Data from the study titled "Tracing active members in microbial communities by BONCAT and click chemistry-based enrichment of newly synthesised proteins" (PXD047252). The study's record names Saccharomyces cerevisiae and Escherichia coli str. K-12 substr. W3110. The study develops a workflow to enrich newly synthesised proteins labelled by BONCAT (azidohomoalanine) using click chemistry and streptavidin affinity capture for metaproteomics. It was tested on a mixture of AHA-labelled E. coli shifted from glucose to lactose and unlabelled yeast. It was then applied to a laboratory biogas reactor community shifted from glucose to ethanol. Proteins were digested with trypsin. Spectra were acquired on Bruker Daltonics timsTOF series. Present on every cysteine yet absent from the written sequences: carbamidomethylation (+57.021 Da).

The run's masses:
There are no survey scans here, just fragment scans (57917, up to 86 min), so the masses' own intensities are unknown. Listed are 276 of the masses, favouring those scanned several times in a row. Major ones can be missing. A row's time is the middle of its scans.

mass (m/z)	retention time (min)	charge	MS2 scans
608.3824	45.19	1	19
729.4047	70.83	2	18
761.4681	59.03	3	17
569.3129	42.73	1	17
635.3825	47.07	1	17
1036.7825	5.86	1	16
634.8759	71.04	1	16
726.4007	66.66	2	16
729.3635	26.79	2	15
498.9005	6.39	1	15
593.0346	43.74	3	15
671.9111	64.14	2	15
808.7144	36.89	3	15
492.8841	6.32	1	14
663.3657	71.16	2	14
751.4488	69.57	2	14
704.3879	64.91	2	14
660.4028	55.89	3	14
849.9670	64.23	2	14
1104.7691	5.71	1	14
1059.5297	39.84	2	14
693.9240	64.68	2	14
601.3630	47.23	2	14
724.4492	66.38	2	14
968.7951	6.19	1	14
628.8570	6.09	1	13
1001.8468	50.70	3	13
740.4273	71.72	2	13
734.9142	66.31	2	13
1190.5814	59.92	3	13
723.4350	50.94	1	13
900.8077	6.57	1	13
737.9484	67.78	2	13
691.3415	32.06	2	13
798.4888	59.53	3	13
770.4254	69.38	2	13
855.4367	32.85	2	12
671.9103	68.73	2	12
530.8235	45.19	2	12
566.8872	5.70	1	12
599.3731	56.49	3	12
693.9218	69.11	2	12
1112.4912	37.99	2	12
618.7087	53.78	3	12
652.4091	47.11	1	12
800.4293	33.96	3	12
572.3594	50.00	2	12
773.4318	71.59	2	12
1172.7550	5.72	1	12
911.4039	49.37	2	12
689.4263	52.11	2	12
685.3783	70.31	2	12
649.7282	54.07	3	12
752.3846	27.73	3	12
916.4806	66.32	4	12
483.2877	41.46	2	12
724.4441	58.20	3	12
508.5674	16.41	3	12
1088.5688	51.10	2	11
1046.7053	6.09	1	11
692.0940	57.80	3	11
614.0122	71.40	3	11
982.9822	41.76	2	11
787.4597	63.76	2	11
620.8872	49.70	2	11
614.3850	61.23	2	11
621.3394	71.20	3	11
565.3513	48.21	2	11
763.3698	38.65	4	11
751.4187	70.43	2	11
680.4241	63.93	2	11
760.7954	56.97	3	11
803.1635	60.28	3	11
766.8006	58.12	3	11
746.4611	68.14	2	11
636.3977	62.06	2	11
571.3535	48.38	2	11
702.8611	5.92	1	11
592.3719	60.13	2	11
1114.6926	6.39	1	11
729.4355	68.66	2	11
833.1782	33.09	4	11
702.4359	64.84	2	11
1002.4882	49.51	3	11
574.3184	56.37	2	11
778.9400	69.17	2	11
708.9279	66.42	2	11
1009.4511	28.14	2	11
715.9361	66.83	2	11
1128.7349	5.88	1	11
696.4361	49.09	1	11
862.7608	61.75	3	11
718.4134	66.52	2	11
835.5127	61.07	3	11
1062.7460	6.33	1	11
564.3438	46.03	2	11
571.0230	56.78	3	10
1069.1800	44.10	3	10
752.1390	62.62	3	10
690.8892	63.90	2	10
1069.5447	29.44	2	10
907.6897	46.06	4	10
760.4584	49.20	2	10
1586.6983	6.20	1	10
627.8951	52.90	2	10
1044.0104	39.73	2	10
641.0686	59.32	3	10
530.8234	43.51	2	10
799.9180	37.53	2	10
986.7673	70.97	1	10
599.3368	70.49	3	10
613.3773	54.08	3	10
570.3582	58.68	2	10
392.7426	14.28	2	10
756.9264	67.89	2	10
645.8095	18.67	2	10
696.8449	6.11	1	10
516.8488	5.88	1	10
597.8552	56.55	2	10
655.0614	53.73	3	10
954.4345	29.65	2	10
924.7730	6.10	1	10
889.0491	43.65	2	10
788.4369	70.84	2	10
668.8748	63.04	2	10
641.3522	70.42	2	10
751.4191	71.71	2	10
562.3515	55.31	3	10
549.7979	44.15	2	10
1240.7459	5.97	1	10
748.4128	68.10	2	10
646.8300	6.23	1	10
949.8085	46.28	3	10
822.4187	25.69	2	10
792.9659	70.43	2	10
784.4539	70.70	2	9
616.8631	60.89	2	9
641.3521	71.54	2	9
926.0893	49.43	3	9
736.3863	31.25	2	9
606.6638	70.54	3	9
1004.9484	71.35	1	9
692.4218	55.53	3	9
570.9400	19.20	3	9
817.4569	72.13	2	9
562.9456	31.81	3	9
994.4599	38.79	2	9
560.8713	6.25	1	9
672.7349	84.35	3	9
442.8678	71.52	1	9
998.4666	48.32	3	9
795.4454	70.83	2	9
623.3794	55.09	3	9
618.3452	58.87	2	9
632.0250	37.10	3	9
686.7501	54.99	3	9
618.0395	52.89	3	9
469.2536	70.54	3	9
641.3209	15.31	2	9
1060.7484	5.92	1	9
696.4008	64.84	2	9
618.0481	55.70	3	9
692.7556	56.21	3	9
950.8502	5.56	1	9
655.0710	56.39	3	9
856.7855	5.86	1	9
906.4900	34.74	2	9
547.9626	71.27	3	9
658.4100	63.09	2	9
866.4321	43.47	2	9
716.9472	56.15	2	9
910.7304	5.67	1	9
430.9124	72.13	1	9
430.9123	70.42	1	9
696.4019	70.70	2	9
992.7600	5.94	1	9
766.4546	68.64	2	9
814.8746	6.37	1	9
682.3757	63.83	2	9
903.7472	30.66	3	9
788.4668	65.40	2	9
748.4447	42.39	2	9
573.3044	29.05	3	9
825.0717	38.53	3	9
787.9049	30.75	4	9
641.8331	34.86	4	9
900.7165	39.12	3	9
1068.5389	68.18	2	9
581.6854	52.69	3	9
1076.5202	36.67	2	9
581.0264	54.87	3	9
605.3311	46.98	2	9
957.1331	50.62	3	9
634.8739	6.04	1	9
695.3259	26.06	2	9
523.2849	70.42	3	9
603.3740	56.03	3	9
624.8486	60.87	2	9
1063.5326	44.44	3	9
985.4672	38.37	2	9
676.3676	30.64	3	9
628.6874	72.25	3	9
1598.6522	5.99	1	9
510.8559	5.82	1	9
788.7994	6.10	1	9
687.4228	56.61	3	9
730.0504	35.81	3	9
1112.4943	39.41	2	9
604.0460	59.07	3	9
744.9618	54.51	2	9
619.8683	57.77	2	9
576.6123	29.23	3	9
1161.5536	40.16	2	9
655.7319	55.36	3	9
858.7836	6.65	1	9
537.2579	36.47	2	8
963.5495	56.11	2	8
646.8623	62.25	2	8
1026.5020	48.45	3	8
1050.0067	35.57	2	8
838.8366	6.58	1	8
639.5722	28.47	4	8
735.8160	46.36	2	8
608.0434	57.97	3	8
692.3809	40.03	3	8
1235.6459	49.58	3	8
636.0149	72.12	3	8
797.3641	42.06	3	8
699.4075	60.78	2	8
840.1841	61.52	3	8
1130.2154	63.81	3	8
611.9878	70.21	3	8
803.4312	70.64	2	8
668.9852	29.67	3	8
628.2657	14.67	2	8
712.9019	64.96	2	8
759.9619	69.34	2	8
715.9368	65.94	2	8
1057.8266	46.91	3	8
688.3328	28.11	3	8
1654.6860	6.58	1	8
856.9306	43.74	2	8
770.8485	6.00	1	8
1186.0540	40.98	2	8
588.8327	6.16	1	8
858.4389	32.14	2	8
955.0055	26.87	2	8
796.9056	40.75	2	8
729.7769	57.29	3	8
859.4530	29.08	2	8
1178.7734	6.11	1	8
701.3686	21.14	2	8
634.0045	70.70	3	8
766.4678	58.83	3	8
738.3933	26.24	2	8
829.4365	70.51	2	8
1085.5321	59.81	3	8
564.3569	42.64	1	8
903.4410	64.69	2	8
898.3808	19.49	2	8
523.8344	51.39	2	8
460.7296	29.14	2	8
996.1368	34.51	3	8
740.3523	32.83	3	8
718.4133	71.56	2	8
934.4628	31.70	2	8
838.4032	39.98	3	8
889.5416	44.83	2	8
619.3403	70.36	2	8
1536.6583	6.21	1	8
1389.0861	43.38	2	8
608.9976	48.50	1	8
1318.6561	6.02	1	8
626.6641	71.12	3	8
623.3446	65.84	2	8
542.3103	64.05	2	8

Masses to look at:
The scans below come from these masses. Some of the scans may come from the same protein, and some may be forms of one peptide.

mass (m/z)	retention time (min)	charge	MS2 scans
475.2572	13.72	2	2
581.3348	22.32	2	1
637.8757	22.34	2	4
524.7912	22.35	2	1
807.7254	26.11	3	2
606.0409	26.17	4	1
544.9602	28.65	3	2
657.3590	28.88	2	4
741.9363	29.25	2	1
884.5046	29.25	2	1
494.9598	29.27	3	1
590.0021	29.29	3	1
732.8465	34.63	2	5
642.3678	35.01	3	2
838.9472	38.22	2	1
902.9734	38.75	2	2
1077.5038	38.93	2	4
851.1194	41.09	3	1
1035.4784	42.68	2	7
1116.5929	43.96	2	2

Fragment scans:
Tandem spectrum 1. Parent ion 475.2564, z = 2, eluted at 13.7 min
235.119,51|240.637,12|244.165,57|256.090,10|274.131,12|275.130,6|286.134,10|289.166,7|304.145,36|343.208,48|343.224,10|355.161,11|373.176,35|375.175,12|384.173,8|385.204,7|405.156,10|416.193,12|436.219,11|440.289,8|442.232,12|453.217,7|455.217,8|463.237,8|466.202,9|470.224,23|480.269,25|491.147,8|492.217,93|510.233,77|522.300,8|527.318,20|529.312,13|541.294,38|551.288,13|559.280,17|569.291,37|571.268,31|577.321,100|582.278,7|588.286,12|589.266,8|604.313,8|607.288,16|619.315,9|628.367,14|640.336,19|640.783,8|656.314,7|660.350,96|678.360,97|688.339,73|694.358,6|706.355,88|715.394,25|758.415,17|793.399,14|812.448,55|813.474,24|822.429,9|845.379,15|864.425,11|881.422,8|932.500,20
Annotation:
244.17: y2 +PK
440.29: y4 +PV
527.32: y5 +S
628.37: y6 +T
715.39: y7 +S
812.45: y8 +P
235.12: b2 +HP
510.23: b5 +STS
607.29: b6 +P
304.15: b6²⁺
706.36: b7 +V
492.22: b5-H2O
589.27: b6-H2O
688.34: b7-H2O
678.36: a7
470.22: PSTSP internal
569.29: PSTSPV internal
Best match: HPSTSPVPK
Estimated probability: 0.99
From: Periplasmic oligopeptide-binding protein OppA (oppA, P23843)

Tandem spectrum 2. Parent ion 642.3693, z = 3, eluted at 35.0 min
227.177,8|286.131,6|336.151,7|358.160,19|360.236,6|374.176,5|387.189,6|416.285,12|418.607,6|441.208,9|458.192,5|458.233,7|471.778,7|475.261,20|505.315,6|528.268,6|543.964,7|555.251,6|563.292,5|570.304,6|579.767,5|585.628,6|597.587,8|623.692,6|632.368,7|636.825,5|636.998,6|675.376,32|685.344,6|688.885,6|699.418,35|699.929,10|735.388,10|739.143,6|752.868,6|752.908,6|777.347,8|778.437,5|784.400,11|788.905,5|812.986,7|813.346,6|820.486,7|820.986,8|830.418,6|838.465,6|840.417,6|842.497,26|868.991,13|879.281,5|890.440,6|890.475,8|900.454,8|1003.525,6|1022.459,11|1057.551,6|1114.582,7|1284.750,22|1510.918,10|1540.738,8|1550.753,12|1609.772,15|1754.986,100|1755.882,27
Annotation:
416.29: y4
842.50: y8
1284.75: y12
699.42: y13²⁺ +L
1510.92: y14 +I
820.49: y15²⁺ +E
1754.99: y16 +D
528.27: b5
868.99: y16-H2O²⁺
688.89: b13-H2O²⁺
358.16: IDE internal
387.19: TDLG internal
820.99: y15²⁺ isotope
Best match: GIDEILEGKKPITDLGVK
Estimated probability: 0.90
From: Periplasmic oligopeptide-binding protein OppA (oppA, P23843)

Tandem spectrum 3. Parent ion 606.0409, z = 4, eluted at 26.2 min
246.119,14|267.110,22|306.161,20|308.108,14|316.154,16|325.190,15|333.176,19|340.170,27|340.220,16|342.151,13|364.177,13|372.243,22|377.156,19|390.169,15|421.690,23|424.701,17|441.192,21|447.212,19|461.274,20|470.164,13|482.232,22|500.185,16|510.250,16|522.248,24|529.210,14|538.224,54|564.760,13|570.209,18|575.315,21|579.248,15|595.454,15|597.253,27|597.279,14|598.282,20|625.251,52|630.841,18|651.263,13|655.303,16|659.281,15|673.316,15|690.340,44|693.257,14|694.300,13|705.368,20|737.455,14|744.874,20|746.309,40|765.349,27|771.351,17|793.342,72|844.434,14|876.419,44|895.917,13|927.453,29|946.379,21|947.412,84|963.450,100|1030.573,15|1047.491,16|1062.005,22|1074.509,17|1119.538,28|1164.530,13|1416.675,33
Annotation:
333.18: y3 +DAK
461.27: y4 +K
575.32: y5 +N
690.34: y6 +D
876.42: y7 +W
963.45: y8 +S
482.23: y8²⁺
1416.68: y13
316.15: y3-NH3
673.32: y6-NH3
Best match: LVSDLDGHPAPGVAESWDNKDAK
Estimated probability: 0.90
From: Periplasmic oligopeptide-binding protein OppA (oppA, P23843)

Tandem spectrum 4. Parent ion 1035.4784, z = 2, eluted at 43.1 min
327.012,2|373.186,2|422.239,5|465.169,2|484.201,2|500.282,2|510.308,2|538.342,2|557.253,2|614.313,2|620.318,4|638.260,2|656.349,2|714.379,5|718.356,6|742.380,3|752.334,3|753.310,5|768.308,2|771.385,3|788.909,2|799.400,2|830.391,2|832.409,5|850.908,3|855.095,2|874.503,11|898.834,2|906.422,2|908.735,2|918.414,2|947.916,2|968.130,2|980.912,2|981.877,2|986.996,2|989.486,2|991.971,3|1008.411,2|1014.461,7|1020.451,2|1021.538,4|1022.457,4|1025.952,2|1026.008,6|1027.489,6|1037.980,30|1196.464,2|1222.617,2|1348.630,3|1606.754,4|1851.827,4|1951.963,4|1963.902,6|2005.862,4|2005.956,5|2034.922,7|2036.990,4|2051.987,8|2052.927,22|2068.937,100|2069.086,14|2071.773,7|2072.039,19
Annotation:
422.24: y3 +FQK
874.50: y7
1021.54: y8 +M[+15.9949]
1222.62: y10 +NS
991.97: y17²⁺
1196.46: b11
484.20: b5-H2O
Best match: SGEIDMTNNSM[+15.9949]PIELFQK
Estimated probability: 0.90
From: Periplasmic oligopeptide-binding protein OppA (oppA, P23843)

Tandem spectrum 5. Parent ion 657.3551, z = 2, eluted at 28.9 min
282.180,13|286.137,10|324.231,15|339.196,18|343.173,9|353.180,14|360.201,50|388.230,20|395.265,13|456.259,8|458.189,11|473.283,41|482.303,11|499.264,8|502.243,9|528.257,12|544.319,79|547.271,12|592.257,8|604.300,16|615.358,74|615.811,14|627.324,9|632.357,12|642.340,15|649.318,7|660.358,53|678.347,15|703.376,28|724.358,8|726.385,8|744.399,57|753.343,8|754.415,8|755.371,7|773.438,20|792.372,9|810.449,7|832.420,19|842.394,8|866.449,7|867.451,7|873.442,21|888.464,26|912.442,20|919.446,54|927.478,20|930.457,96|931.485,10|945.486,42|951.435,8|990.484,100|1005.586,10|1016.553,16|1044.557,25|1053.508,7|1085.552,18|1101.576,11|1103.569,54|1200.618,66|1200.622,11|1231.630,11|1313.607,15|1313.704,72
Annotation:
388.23: y3 +VNR
604.30: y5 +TD
703.38: y6 +V
832.42: y7 +E
919.45: y8 +S
990.48: y9 +A
1103.57: y10 +I
1200.62: y11 +P
324.23: b3 +LPI
395.27: b4 +A
482.30: b5 +S
1085.55: y10-H2O
1313.70: prec
282.18: PIA internal
Best match: LPIASEVTDVNR
Estimated probability: 0.99
From: Periplasmic oligopeptide-binding protein OppA (oppA, P23843)

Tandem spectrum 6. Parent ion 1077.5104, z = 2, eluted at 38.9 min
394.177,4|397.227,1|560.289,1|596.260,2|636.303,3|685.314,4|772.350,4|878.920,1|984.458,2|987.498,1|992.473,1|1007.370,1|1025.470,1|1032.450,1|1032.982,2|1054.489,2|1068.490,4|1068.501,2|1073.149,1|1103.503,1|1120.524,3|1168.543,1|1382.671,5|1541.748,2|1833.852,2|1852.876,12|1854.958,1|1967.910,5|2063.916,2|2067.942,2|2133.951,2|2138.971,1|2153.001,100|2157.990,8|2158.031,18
Annotation:
397.23: y4
560.29: y5 +Y
1382.67: y12
1852.88: y17
1967.91: y18 +D
984.46: y18²⁺
685.31: b7
772.35: b8 +S
1032.45: b10 +PY
1103.50: b11 +A
1032.98: b19²⁺
1025.47: y19-NH3²⁺
596.26: b6-H2O
1068.50: prec-H2O²⁺
Best match: SVDPNTASPYASYLQYGHIA
Estimated probability: 0.90
From: Periplasmic oligopeptide-binding protein OppA (oppA, P23843)

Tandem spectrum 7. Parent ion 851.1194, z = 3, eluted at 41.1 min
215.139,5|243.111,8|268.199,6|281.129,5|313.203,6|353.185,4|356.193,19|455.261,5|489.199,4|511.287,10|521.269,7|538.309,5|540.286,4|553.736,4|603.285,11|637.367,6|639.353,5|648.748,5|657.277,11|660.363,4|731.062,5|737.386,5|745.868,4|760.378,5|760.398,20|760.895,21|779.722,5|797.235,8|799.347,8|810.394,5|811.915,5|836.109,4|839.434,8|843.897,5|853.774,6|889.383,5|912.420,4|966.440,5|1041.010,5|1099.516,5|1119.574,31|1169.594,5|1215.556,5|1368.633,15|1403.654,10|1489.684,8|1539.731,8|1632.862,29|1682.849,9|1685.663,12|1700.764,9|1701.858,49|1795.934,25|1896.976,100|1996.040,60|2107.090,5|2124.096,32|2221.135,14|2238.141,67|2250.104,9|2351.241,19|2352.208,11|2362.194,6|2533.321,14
Annotation:
760.40: y13²⁺
1632.86: y14 +L
1795.93: y15 +Y
1896.98: y16 +T
1996.04: y17 +V
2124.10: y18 +Q
2238.14: y19 +N
1119.57: y19²⁺
2351.24: y20 +I
2107.09: y18-NH3
637.37: b6-H2O
356.19: INQ internal
455.26: VINQ internal
760.90: y13²⁺ isotope
Best match: TVINQVTYLPIASEVTDVNRYR
Estimated probability: 0.90
From: Periplasmic oligopeptide-binding protein OppA (oppA, P23843)

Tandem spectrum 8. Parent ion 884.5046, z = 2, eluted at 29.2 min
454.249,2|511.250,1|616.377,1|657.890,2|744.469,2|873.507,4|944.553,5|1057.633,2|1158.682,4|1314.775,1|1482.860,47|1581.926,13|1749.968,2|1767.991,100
Annotation:
616.38: y5
744.47: y6 +K
873.51: y7 +E
944.55: y8 +A
1057.63: y9 +L
1158.68: y10 +T
1314.78: y12 +GV
657.89: y12²⁺
1482.86: y14 +PA
1581.93: y15 +V
511.25: b6
1767.99: prec
Best match: ADVPAGVTLAEKQTLVR
Estimated probability: 0.99
From: Periplasmic oligopeptide-binding protein OppA (oppA, P23843)

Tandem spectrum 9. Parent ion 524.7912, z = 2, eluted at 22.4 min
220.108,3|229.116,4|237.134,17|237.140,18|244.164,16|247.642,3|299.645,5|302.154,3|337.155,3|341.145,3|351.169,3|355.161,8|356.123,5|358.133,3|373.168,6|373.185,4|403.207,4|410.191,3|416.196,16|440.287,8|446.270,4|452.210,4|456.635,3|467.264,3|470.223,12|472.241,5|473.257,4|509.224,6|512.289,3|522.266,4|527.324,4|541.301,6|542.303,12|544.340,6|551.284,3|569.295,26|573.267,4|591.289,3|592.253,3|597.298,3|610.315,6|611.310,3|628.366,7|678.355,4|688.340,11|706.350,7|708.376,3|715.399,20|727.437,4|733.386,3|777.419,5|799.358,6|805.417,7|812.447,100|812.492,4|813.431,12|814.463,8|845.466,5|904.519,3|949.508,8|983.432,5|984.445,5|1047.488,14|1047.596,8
Compared with scan 1, the neutral mass is about 99.07 Da heavier. Recurring here: that scan's y2, y4, y5, y6, y7 and y8. Shifted by that mass: scan 1's b6 to 706.35 (b7 here), b7 to 805.42 (b8 here).
Annotation:
244.16: y2 +PK
440.29: y4 +PV
527.32: y5 +S
628.37: y6 +T
715.40: y7 +S
812.45: y8 +P
949.51: y9 +H
237.13: b2 +VH
522.27: b5 +PST
706.35: b7 +SP
805.42: b8 +V
403.21: b8²⁺
591.29: b6-H2O
688.34: b7-H2O
678.36: a7
777.42: a8
373.17: PSTS internal
470.22: PSTSP internal
569.30: PSTSPV internal
Best match: VHPSTSPVPK
Estimated probability: 0.99
From: Periplasmic oligopeptide-binding protein OppA (oppA, P23843)

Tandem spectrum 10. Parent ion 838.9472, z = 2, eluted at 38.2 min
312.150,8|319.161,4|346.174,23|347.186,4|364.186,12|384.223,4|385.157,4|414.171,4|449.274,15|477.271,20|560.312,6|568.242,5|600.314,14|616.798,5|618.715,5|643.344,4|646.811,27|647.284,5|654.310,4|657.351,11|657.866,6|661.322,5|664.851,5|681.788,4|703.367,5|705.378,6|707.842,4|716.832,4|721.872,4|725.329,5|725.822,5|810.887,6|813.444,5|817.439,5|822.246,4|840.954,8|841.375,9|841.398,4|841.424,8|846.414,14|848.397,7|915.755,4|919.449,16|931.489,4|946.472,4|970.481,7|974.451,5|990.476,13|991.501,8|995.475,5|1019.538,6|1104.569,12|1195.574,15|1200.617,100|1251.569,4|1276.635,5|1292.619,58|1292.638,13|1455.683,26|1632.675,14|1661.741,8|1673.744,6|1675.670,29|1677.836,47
Compared with scan 5, this peptide measures about 363.18 Da heavier. The peaks in common include scan 5's y6, y8, y9 and y11.
Annotation:
703.37: y6
919.45: y8 +SE
990.48: y9 +A
1200.62: y11 +PI
657.35: y12²⁺ +L
364.19: b3 +VTY
477.27: b4 +L
346.17: b3-H2O
449.27: a4
Best match: VTYLPIASEVTDVNR
Estimated probability: 0.85
From: Periplasmic oligopeptide-binding protein OppA (oppA, P23843)

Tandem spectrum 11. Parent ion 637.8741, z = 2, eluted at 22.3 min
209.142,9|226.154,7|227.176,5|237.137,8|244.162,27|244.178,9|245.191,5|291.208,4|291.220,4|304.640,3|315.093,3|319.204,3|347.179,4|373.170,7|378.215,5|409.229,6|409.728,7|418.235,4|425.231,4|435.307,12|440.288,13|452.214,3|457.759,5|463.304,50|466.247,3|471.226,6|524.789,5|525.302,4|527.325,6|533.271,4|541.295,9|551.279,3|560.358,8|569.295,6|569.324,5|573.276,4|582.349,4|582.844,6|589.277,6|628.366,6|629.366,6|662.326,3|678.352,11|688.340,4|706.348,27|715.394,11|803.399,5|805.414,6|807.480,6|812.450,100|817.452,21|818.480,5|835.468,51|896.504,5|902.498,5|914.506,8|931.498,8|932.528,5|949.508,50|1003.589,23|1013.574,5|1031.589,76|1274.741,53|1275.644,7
Compared with scan 9, the neutral mass is about 226.17 Da heavier. Shared peaks include scan 9's y2, y4, y5, y6, y7, y8 and y9. Shifted by that mass: that scan's b2 to 463.30 (b4 here), b7 to 932.53 (b9 here), b8 to 1031.59 (b10 here).
Annotation:
244.16: y2 +PK
440.29: y4 +PV
527.33: y5 +S
628.37: y6 +T
715.39: y7 +S
812.45: y8 +P
949.51: y9 +H
524.79: y10²⁺ +V
227.18: b2 +LL
463.30: b4 +VH
560.36: b5 +P
835.47: b8 +STS
418.24: b8²⁺
932.53: b9 +P
1031.59: b10 +V
226.15: y2-H2O
931.50: y9-H2O
466.25: y9-H2O²⁺
817.45: b8-H2O
409.23: b8-H2O²⁺
914.51: b9-H2O
457.76: b9-H2O²⁺
1013.57: b10-H2O
435.31: a4
1003.59: a10
629.37: prec-NH3²⁺
1274.74: prec
373.17: PSTS internal
569.30: PSTSPV internal
Best match: LLVHPSTSPVPK
Estimated probability: 0.99
From: Periplasmic oligopeptide-binding protein OppA (oppA, P23843)

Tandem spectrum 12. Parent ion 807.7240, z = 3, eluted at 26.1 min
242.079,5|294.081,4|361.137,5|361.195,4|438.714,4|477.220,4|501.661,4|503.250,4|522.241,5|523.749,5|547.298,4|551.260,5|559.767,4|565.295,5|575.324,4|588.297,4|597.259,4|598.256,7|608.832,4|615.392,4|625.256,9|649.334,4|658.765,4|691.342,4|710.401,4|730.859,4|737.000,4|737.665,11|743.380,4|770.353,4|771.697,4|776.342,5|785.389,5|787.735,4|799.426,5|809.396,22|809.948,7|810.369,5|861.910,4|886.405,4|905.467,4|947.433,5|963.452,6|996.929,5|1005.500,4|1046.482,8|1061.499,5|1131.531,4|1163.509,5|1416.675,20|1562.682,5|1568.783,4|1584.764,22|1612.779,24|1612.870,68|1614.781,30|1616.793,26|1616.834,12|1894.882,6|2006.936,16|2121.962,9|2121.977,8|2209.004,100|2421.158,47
Same neutral mass as scan 3, at another charge and at about the same time. Recurring here: scan 3's y5, y8 and y13.
Annotation:
575.32: y5
438.71: y7²⁺ +WD
963.45: y8 +S
1416.68: y13
1584.76: y15 +PA
947.43: y18²⁺ +DGH
2006.94: y19 +L
2121.98: y20 +D
1061.50: y20²⁺
2209.00: y21 +S
1005.50: b10
503.25: b10²⁺
2421.16: prec
Best match: LVSDLDGHPAPGVAESWDNKDAK
Estimated probability: 0.90
From: Periplasmic oligopeptide-binding protein OppA (oppA, P23843)

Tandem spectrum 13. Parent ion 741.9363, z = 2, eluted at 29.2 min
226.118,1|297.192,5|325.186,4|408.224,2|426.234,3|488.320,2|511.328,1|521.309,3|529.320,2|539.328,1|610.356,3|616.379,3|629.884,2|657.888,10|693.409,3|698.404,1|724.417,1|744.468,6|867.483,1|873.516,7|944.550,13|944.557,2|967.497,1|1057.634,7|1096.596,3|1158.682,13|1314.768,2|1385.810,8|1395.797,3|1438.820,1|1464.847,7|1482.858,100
Relative to scan 8, the neutral mass is about 285.14 Da lighter. Recurring here: scan 8's y5, y6, y7, y8, y9, y10, y12 and y12²⁺. Moved by the same mass: that scan's b6 to 226.12 (b3 here).
Annotation:
488.32: y4
616.38: y5 +Q
744.47: y6 +K
873.52: y7 +E
944.55: y8 +A
1057.63: y9 +L
529.32: y9²⁺
1158.68: y10 +T
1314.77: y12 +GV
657.89: y12²⁺
1385.81: y13 +A
693.41: y13²⁺
226.12: b3 +PAG
325.19: b4 +V
426.23: b5 +T
610.36: b7 +LA
867.48: b9 +EK
1096.60: b11 +QT
408.22: b5-H2O
521.31: b6-H2O
297.19: a4
1482.86: prec
Best match: PAGVTLAEKQTLVR
Estimated probability: 0.99
From: Periplasmic oligopeptide-binding protein OppA (oppA, P23843)

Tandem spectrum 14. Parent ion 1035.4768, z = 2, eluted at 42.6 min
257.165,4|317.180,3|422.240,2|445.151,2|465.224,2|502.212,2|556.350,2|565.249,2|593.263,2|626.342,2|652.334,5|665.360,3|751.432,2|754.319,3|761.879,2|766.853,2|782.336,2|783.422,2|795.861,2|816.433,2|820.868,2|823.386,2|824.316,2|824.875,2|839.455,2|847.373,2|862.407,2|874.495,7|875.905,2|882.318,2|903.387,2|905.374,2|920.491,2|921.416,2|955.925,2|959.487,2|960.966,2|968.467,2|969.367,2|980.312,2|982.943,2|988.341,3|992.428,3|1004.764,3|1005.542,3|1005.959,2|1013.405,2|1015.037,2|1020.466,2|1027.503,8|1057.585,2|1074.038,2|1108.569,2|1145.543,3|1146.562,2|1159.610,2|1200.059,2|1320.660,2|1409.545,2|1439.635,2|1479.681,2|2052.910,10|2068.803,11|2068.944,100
Annotation:
422.24: y3 +FQK
874.50: y7
1005.54: y8 +M
1320.66: y11 +NNS
502.21: b5
652.33: y11-NH3²⁺
982.94: y17-H2O²⁺
Best match: SGEIDM[+15.9949]TNNSMPIELFQK
Estimated probability: 0.85
From: Periplasmic oligopeptide-binding protein OppA (oppA, P23843)

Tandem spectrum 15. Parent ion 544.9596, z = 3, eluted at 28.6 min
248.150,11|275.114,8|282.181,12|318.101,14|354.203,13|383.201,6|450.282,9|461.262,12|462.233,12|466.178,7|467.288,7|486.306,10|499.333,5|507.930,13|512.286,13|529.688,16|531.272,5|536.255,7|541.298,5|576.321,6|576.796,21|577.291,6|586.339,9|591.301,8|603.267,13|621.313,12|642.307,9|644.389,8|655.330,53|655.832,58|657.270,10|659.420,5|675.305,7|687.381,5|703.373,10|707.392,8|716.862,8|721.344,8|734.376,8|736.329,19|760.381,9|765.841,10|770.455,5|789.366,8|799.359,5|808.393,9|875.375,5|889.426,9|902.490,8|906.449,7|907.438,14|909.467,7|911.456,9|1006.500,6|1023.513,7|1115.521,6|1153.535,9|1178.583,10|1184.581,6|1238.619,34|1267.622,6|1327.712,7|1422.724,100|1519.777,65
Against scan 5, this peptide measures about 319.16 Da heavier. Moved by the same mass: scan 5's y3 to 707.39 (y5 here), y8 to 1238.62 (y10 here), y10 to 1422.72 (y12 here), y11 to 1519.78 (y13 here).
Annotation:
707.39: y5
354.20: y5²⁺
462.23: y7²⁺ +TD
1238.62: y10 +SEV
655.33: y11²⁺ +A
1422.72: y12 +I
1519.78: y13 +P
591.30: y4-NH3
906.45: y7-NH3
282.18: PIA internal
655.83: y11²⁺ isotope
Best match: LPIASEVTDVNRYR
Estimated probability: 0.85
From: Periplasmic oligopeptide-binding protein OppA (oppA, P23843)

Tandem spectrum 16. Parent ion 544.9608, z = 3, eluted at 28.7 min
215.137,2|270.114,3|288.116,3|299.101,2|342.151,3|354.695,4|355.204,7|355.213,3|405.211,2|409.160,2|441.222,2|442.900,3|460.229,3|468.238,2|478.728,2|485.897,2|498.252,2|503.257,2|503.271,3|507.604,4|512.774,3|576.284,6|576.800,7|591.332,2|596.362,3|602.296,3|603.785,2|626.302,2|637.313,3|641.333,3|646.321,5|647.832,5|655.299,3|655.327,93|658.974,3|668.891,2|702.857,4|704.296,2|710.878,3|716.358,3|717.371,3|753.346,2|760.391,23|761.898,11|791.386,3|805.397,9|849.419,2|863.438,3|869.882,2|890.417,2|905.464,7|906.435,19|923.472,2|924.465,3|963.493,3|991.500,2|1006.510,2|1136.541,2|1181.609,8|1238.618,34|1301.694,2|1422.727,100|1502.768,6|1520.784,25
The same precursor as scan 15 and at about the same time. The peaks in common include that scan's y10, y11²⁺ and y12.
Annotation:
923.47: y7
576.28: y9²⁺ +EV
1238.62: y10 +S
655.33: y11²⁺ +A
1422.73: y12 +I
760.39: y13²⁺ +P
805.40: y6-NH3
905.46: y7-H2O
906.44: y7-NH3
503.26: y8-NH3²⁺
646.32: y11-H2O²⁺
702.86: y12-H2O²⁺
1502.77: y13-NH3
288.12: ASE internal
498.25: PIASE internal
Best match: LPIASEVTDVNRYR
Estimated probability: 0.90
From: Periplasmic oligopeptide-binding protein OppA (oppA, P23843)

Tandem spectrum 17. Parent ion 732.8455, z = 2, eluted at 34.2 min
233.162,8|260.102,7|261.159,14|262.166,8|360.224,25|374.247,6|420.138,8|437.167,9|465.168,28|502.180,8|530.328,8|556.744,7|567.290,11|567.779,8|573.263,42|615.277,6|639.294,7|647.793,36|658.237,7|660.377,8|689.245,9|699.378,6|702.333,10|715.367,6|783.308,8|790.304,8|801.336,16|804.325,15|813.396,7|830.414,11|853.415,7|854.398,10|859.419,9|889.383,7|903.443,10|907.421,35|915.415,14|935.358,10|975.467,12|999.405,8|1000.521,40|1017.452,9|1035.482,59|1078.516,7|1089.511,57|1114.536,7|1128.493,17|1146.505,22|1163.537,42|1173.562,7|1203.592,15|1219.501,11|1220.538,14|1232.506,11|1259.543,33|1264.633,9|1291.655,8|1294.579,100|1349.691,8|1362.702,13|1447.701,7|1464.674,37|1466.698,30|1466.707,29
Annotation: nothing assigned
Best match: no peptide assigned

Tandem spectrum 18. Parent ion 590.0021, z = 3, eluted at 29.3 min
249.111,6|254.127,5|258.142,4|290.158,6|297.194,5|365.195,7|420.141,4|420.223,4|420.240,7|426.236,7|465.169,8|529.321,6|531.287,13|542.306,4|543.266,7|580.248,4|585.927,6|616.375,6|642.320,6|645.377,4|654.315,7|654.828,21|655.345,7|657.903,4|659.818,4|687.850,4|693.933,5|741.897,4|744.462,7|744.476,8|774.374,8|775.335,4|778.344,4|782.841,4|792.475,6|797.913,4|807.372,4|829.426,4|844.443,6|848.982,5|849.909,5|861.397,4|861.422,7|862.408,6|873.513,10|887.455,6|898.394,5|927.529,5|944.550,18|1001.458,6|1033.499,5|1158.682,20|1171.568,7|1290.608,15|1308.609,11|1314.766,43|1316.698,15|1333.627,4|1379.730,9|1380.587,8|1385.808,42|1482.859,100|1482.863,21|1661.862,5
The same neutral mass as scan 8, at another charge and at about the same time. The peaks in common include that scan's y5, y6, y7, y8, y10, y12 and y14.
Annotation:
616.38: y5
744.48: y6 +K
873.51: y7 +E
944.55: y8 +A
529.32: y9²⁺ +L
1158.68: y10 +T
1314.77: y12 +GV
1385.81: y13 +A
1482.86: y14 +P
848.98: y16²⁺ +DV
927.53: y8-NH3
258.14: a3
426.24: PAGVT internal
Best match: ADVPAGVTLAEKQTLVR
Estimated probability: 0.99
From: Periplasmic oligopeptide-binding protein OppA (oppA, P23843)

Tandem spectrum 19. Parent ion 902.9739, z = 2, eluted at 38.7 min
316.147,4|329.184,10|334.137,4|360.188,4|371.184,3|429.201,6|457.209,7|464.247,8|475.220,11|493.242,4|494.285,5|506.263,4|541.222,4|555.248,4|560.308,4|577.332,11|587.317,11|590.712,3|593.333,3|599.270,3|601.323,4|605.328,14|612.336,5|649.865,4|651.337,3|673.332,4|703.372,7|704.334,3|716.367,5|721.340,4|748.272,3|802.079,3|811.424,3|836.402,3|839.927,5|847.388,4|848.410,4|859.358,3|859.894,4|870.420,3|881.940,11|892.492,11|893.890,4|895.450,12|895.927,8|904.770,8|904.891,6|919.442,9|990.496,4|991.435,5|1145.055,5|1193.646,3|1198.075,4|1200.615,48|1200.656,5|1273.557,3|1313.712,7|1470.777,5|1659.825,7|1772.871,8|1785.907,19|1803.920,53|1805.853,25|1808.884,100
Compared with scan 10, this peptide measures about 128.05 Da heavier. The peaks in common include scan 10's y6, y8, y9 and y11. Moved by the same mass: that scan's b4 to 605.33 (b5 here).
Annotation:
703.37: y6
919.44: y8 +SE
990.50: y9 +A
1200.62: y11 +PI
1313.71: y12 +L
329.18: b3 +QVT
605.33: b5 +YL
475.22: b4-NH3
587.32: b5-H2O
577.33: a5
Best match: QVTYLPIASEVTDVNR
Estimated probability: 0.85
From: Periplasmic oligopeptide-binding protein OppA (oppA, P23843)

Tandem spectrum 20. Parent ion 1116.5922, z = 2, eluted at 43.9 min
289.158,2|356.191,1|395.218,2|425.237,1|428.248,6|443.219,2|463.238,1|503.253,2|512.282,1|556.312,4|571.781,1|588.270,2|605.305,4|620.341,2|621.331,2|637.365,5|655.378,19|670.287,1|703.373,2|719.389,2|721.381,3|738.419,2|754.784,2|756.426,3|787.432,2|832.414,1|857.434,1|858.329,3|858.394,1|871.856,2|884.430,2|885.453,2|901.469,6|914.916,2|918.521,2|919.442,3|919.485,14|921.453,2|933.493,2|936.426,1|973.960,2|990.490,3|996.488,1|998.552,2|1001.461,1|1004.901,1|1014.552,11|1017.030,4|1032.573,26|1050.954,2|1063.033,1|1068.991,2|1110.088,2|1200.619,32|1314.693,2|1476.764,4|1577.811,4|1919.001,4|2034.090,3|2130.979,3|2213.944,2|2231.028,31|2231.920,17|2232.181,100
Compared with scan 7, this peptide measures about 319.17 Da lighter. Moved by the same mass: that scan's y15 to 1476.76 (y13 here), y16 to 1577.81 (y14 here), y19 to 1919.00 (y17 here).
Annotation:
289.16: y2 +NR
503.25: y4 +DV
703.37: y6 +VT
832.41: y7 +E
919.44: y8 +S
990.49: y9 +A
1200.62: y11 +PI
1476.76: y13 +YL
1577.81: y14 +T
1919.00: y17 +NQV
428.25: b4
556.31: b5 +Q
655.38: b6 +V
756.43: b7 +T
919.49: b8 +Y
1032.57: b9 +L
637.37: b6-H2O
738.42: b7-H2O
901.47: b8-H2O
1014.55: b9-H2O
2232.18: prec
356.19: INQ internal
Best match: TVINQVTYLPIASEVTDVNR
Estimated probability: 0.99
From: Periplasmic oligopeptide-binding protein OppA (oppA, P23843)

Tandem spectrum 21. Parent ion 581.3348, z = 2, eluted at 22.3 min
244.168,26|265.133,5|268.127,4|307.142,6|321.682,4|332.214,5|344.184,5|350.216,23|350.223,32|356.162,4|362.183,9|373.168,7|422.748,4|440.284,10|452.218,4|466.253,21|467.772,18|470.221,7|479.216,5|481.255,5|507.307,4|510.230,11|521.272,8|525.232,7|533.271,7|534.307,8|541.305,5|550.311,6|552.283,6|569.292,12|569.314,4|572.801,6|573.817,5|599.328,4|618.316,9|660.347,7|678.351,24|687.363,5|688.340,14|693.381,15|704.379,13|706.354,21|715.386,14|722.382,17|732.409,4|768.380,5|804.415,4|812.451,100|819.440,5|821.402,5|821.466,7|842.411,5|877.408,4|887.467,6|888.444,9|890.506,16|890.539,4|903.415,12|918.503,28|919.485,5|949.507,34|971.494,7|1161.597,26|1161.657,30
Against scan 11, the neutral mass is about 113.08 Da lighter. Recurring here: that scan's y2, y4, y7, y8 and y9. Shifted by that mass: scan 11's b4 to 350.22 (b3 here), b8 to 722.38 (b7 here), b9 to 819.44 (b8 here), b10 to 918.50 (b9 here).
Annotation:
244.17: y2 +PK
440.28: y4 +PV
715.39: y7 +STS
812.45: y8 +P
949.51: y9 +H
350.22: b3 +LVH
534.31: b5 +PS
722.38: b7 +TS
819.44: b8 +P
918.50: b9 +V
466.25: y9-H2O²⁺
332.21: b3-H2O
704.38: b7-H2O
890.51: a9
1161.66: prec
373.17: PSTS internal
470.22: PSTSP internal
569.29: PSTSPV internal
Best match: LVHPSTSPVPK
Estimated probability: 0.99
From: Periplasmic oligopeptide-binding protein OppA (oppA, P23843)

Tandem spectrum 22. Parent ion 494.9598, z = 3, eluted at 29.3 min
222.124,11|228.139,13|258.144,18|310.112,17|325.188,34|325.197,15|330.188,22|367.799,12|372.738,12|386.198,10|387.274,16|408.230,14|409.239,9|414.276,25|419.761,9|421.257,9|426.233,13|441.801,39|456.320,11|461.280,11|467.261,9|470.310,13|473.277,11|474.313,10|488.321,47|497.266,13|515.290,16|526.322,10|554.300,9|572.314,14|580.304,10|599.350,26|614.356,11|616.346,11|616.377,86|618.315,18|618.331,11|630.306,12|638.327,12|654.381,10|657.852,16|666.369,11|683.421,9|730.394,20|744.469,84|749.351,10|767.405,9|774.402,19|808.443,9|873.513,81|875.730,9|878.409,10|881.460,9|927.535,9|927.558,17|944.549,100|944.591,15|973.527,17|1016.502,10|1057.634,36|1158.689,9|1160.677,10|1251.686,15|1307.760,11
The same neutral mass as scan 13, at another charge and at about the same time. The peaks in common include that scan's b5, y4, y5, y6, y7, y8, y9 and y10.
Annotation:
387.27: y3 +LVR
488.32: y4 +T
616.38: y5 +Q
744.47: y6 +K
372.74: y6²⁺
873.51: y7 +E
944.55: y8 +A
1057.63: y9 +L
1158.69: y10 +T
325.19: b4
426.23: b5 +T
470.31: y4-H2O
599.35: y5-NH3
927.54: y8-NH3
408.23: b5-H2O
258.14: EK internal
Best match: PAGVTLAEKQTLVR
Estimated probability: 0.99
From: Periplasmic oligopeptide-binding protein OppA (oppA, P23843)

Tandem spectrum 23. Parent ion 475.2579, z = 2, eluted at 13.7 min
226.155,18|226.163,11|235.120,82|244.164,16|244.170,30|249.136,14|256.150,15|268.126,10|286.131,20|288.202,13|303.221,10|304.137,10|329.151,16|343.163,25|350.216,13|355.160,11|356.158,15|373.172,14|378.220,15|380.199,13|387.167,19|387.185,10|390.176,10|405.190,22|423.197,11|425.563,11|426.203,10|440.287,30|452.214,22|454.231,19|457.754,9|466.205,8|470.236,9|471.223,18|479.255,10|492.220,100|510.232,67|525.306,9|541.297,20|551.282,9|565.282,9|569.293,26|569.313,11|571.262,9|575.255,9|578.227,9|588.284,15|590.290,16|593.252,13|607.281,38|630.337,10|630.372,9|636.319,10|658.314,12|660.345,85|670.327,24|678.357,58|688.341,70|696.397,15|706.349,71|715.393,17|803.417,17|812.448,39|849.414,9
The same precursor as scan 1 and at about the same time. Shared peaks include that scan's b2, b5, b6, b7, y2, y4, y7 and y8.
Annotation:
244.16: y2 +PK
440.29: y4 +PV
715.39: y7 +STS
812.45: y8 +P
235.12: b2 +HP
423.20: b4 +ST
510.23: b5 +S
607.28: b6 +P
706.35: b7 +V
226.16: y2-H2O
304.14: b3-H2O
405.19: b4-H2O
492.22: b5-H2O
688.34: b7-H2O
678.36: a7
373.17: PSTS internal
569.29: PSTSPV internal
Best match: HPSTSPVPK
Estimated probability: 0.99
From: Periplasmic oligopeptide-binding protein OppA (oppA, P23843)

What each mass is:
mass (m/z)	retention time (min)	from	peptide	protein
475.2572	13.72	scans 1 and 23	HPSTSPVPK	oppA
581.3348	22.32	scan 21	LVHPSTSPVPK	oppA
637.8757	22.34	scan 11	LLVHPSTSPVPK	oppA
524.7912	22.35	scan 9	VHPSTSPVPK	oppA
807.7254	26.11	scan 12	LVSDLDGHPAPGVAESWDNKDAK	oppA
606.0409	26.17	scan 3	LVSDLDGHPAPGVAESWDNKDAK	oppA
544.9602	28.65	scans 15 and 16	LPIASEVTDVNRYR	oppA
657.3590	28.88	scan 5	LPIASEVTDVNR	oppA
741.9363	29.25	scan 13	PAGVTLAEKQTLVR	oppA
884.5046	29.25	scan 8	ADVPAGVTLAEKQTLVR	oppA
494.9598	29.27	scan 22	PAGVTLAEKQTLVR	oppA
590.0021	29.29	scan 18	ADVPAGVTLAEKQTLVR	oppA
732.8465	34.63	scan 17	no label	-
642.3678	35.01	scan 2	GIDEILEGKKPITDLGVK	oppA
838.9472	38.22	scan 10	VTYLPIASEVTDVNR	oppA
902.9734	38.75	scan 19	QVTYLPIASEVTDVNR	oppA
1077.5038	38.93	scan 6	SVDPNTASPYASYLQYGHIA	oppA
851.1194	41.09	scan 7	TVINQVTYLPIASEVTDVNRYR	oppA
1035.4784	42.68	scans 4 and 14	SGEIDMTNNSM[+15.9949]PIELFQK	oppA
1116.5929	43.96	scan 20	TVINQVTYLPIASEVTDVNR	oppA

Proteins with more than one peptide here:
- Scans 1, 2, 3, 4, 5, 6, 7, 8, 9, 10, 11, 12, 13, 14, 15, 16, 18, 19, 20, 21, 22 and 23: 16 peptides of Periplasmic oligopeptide-binding protein OppA (oppA, P23843). These scans cover residues 27-43, 74-96, 126-163, 184-195 and 242-281 of its 543 residues.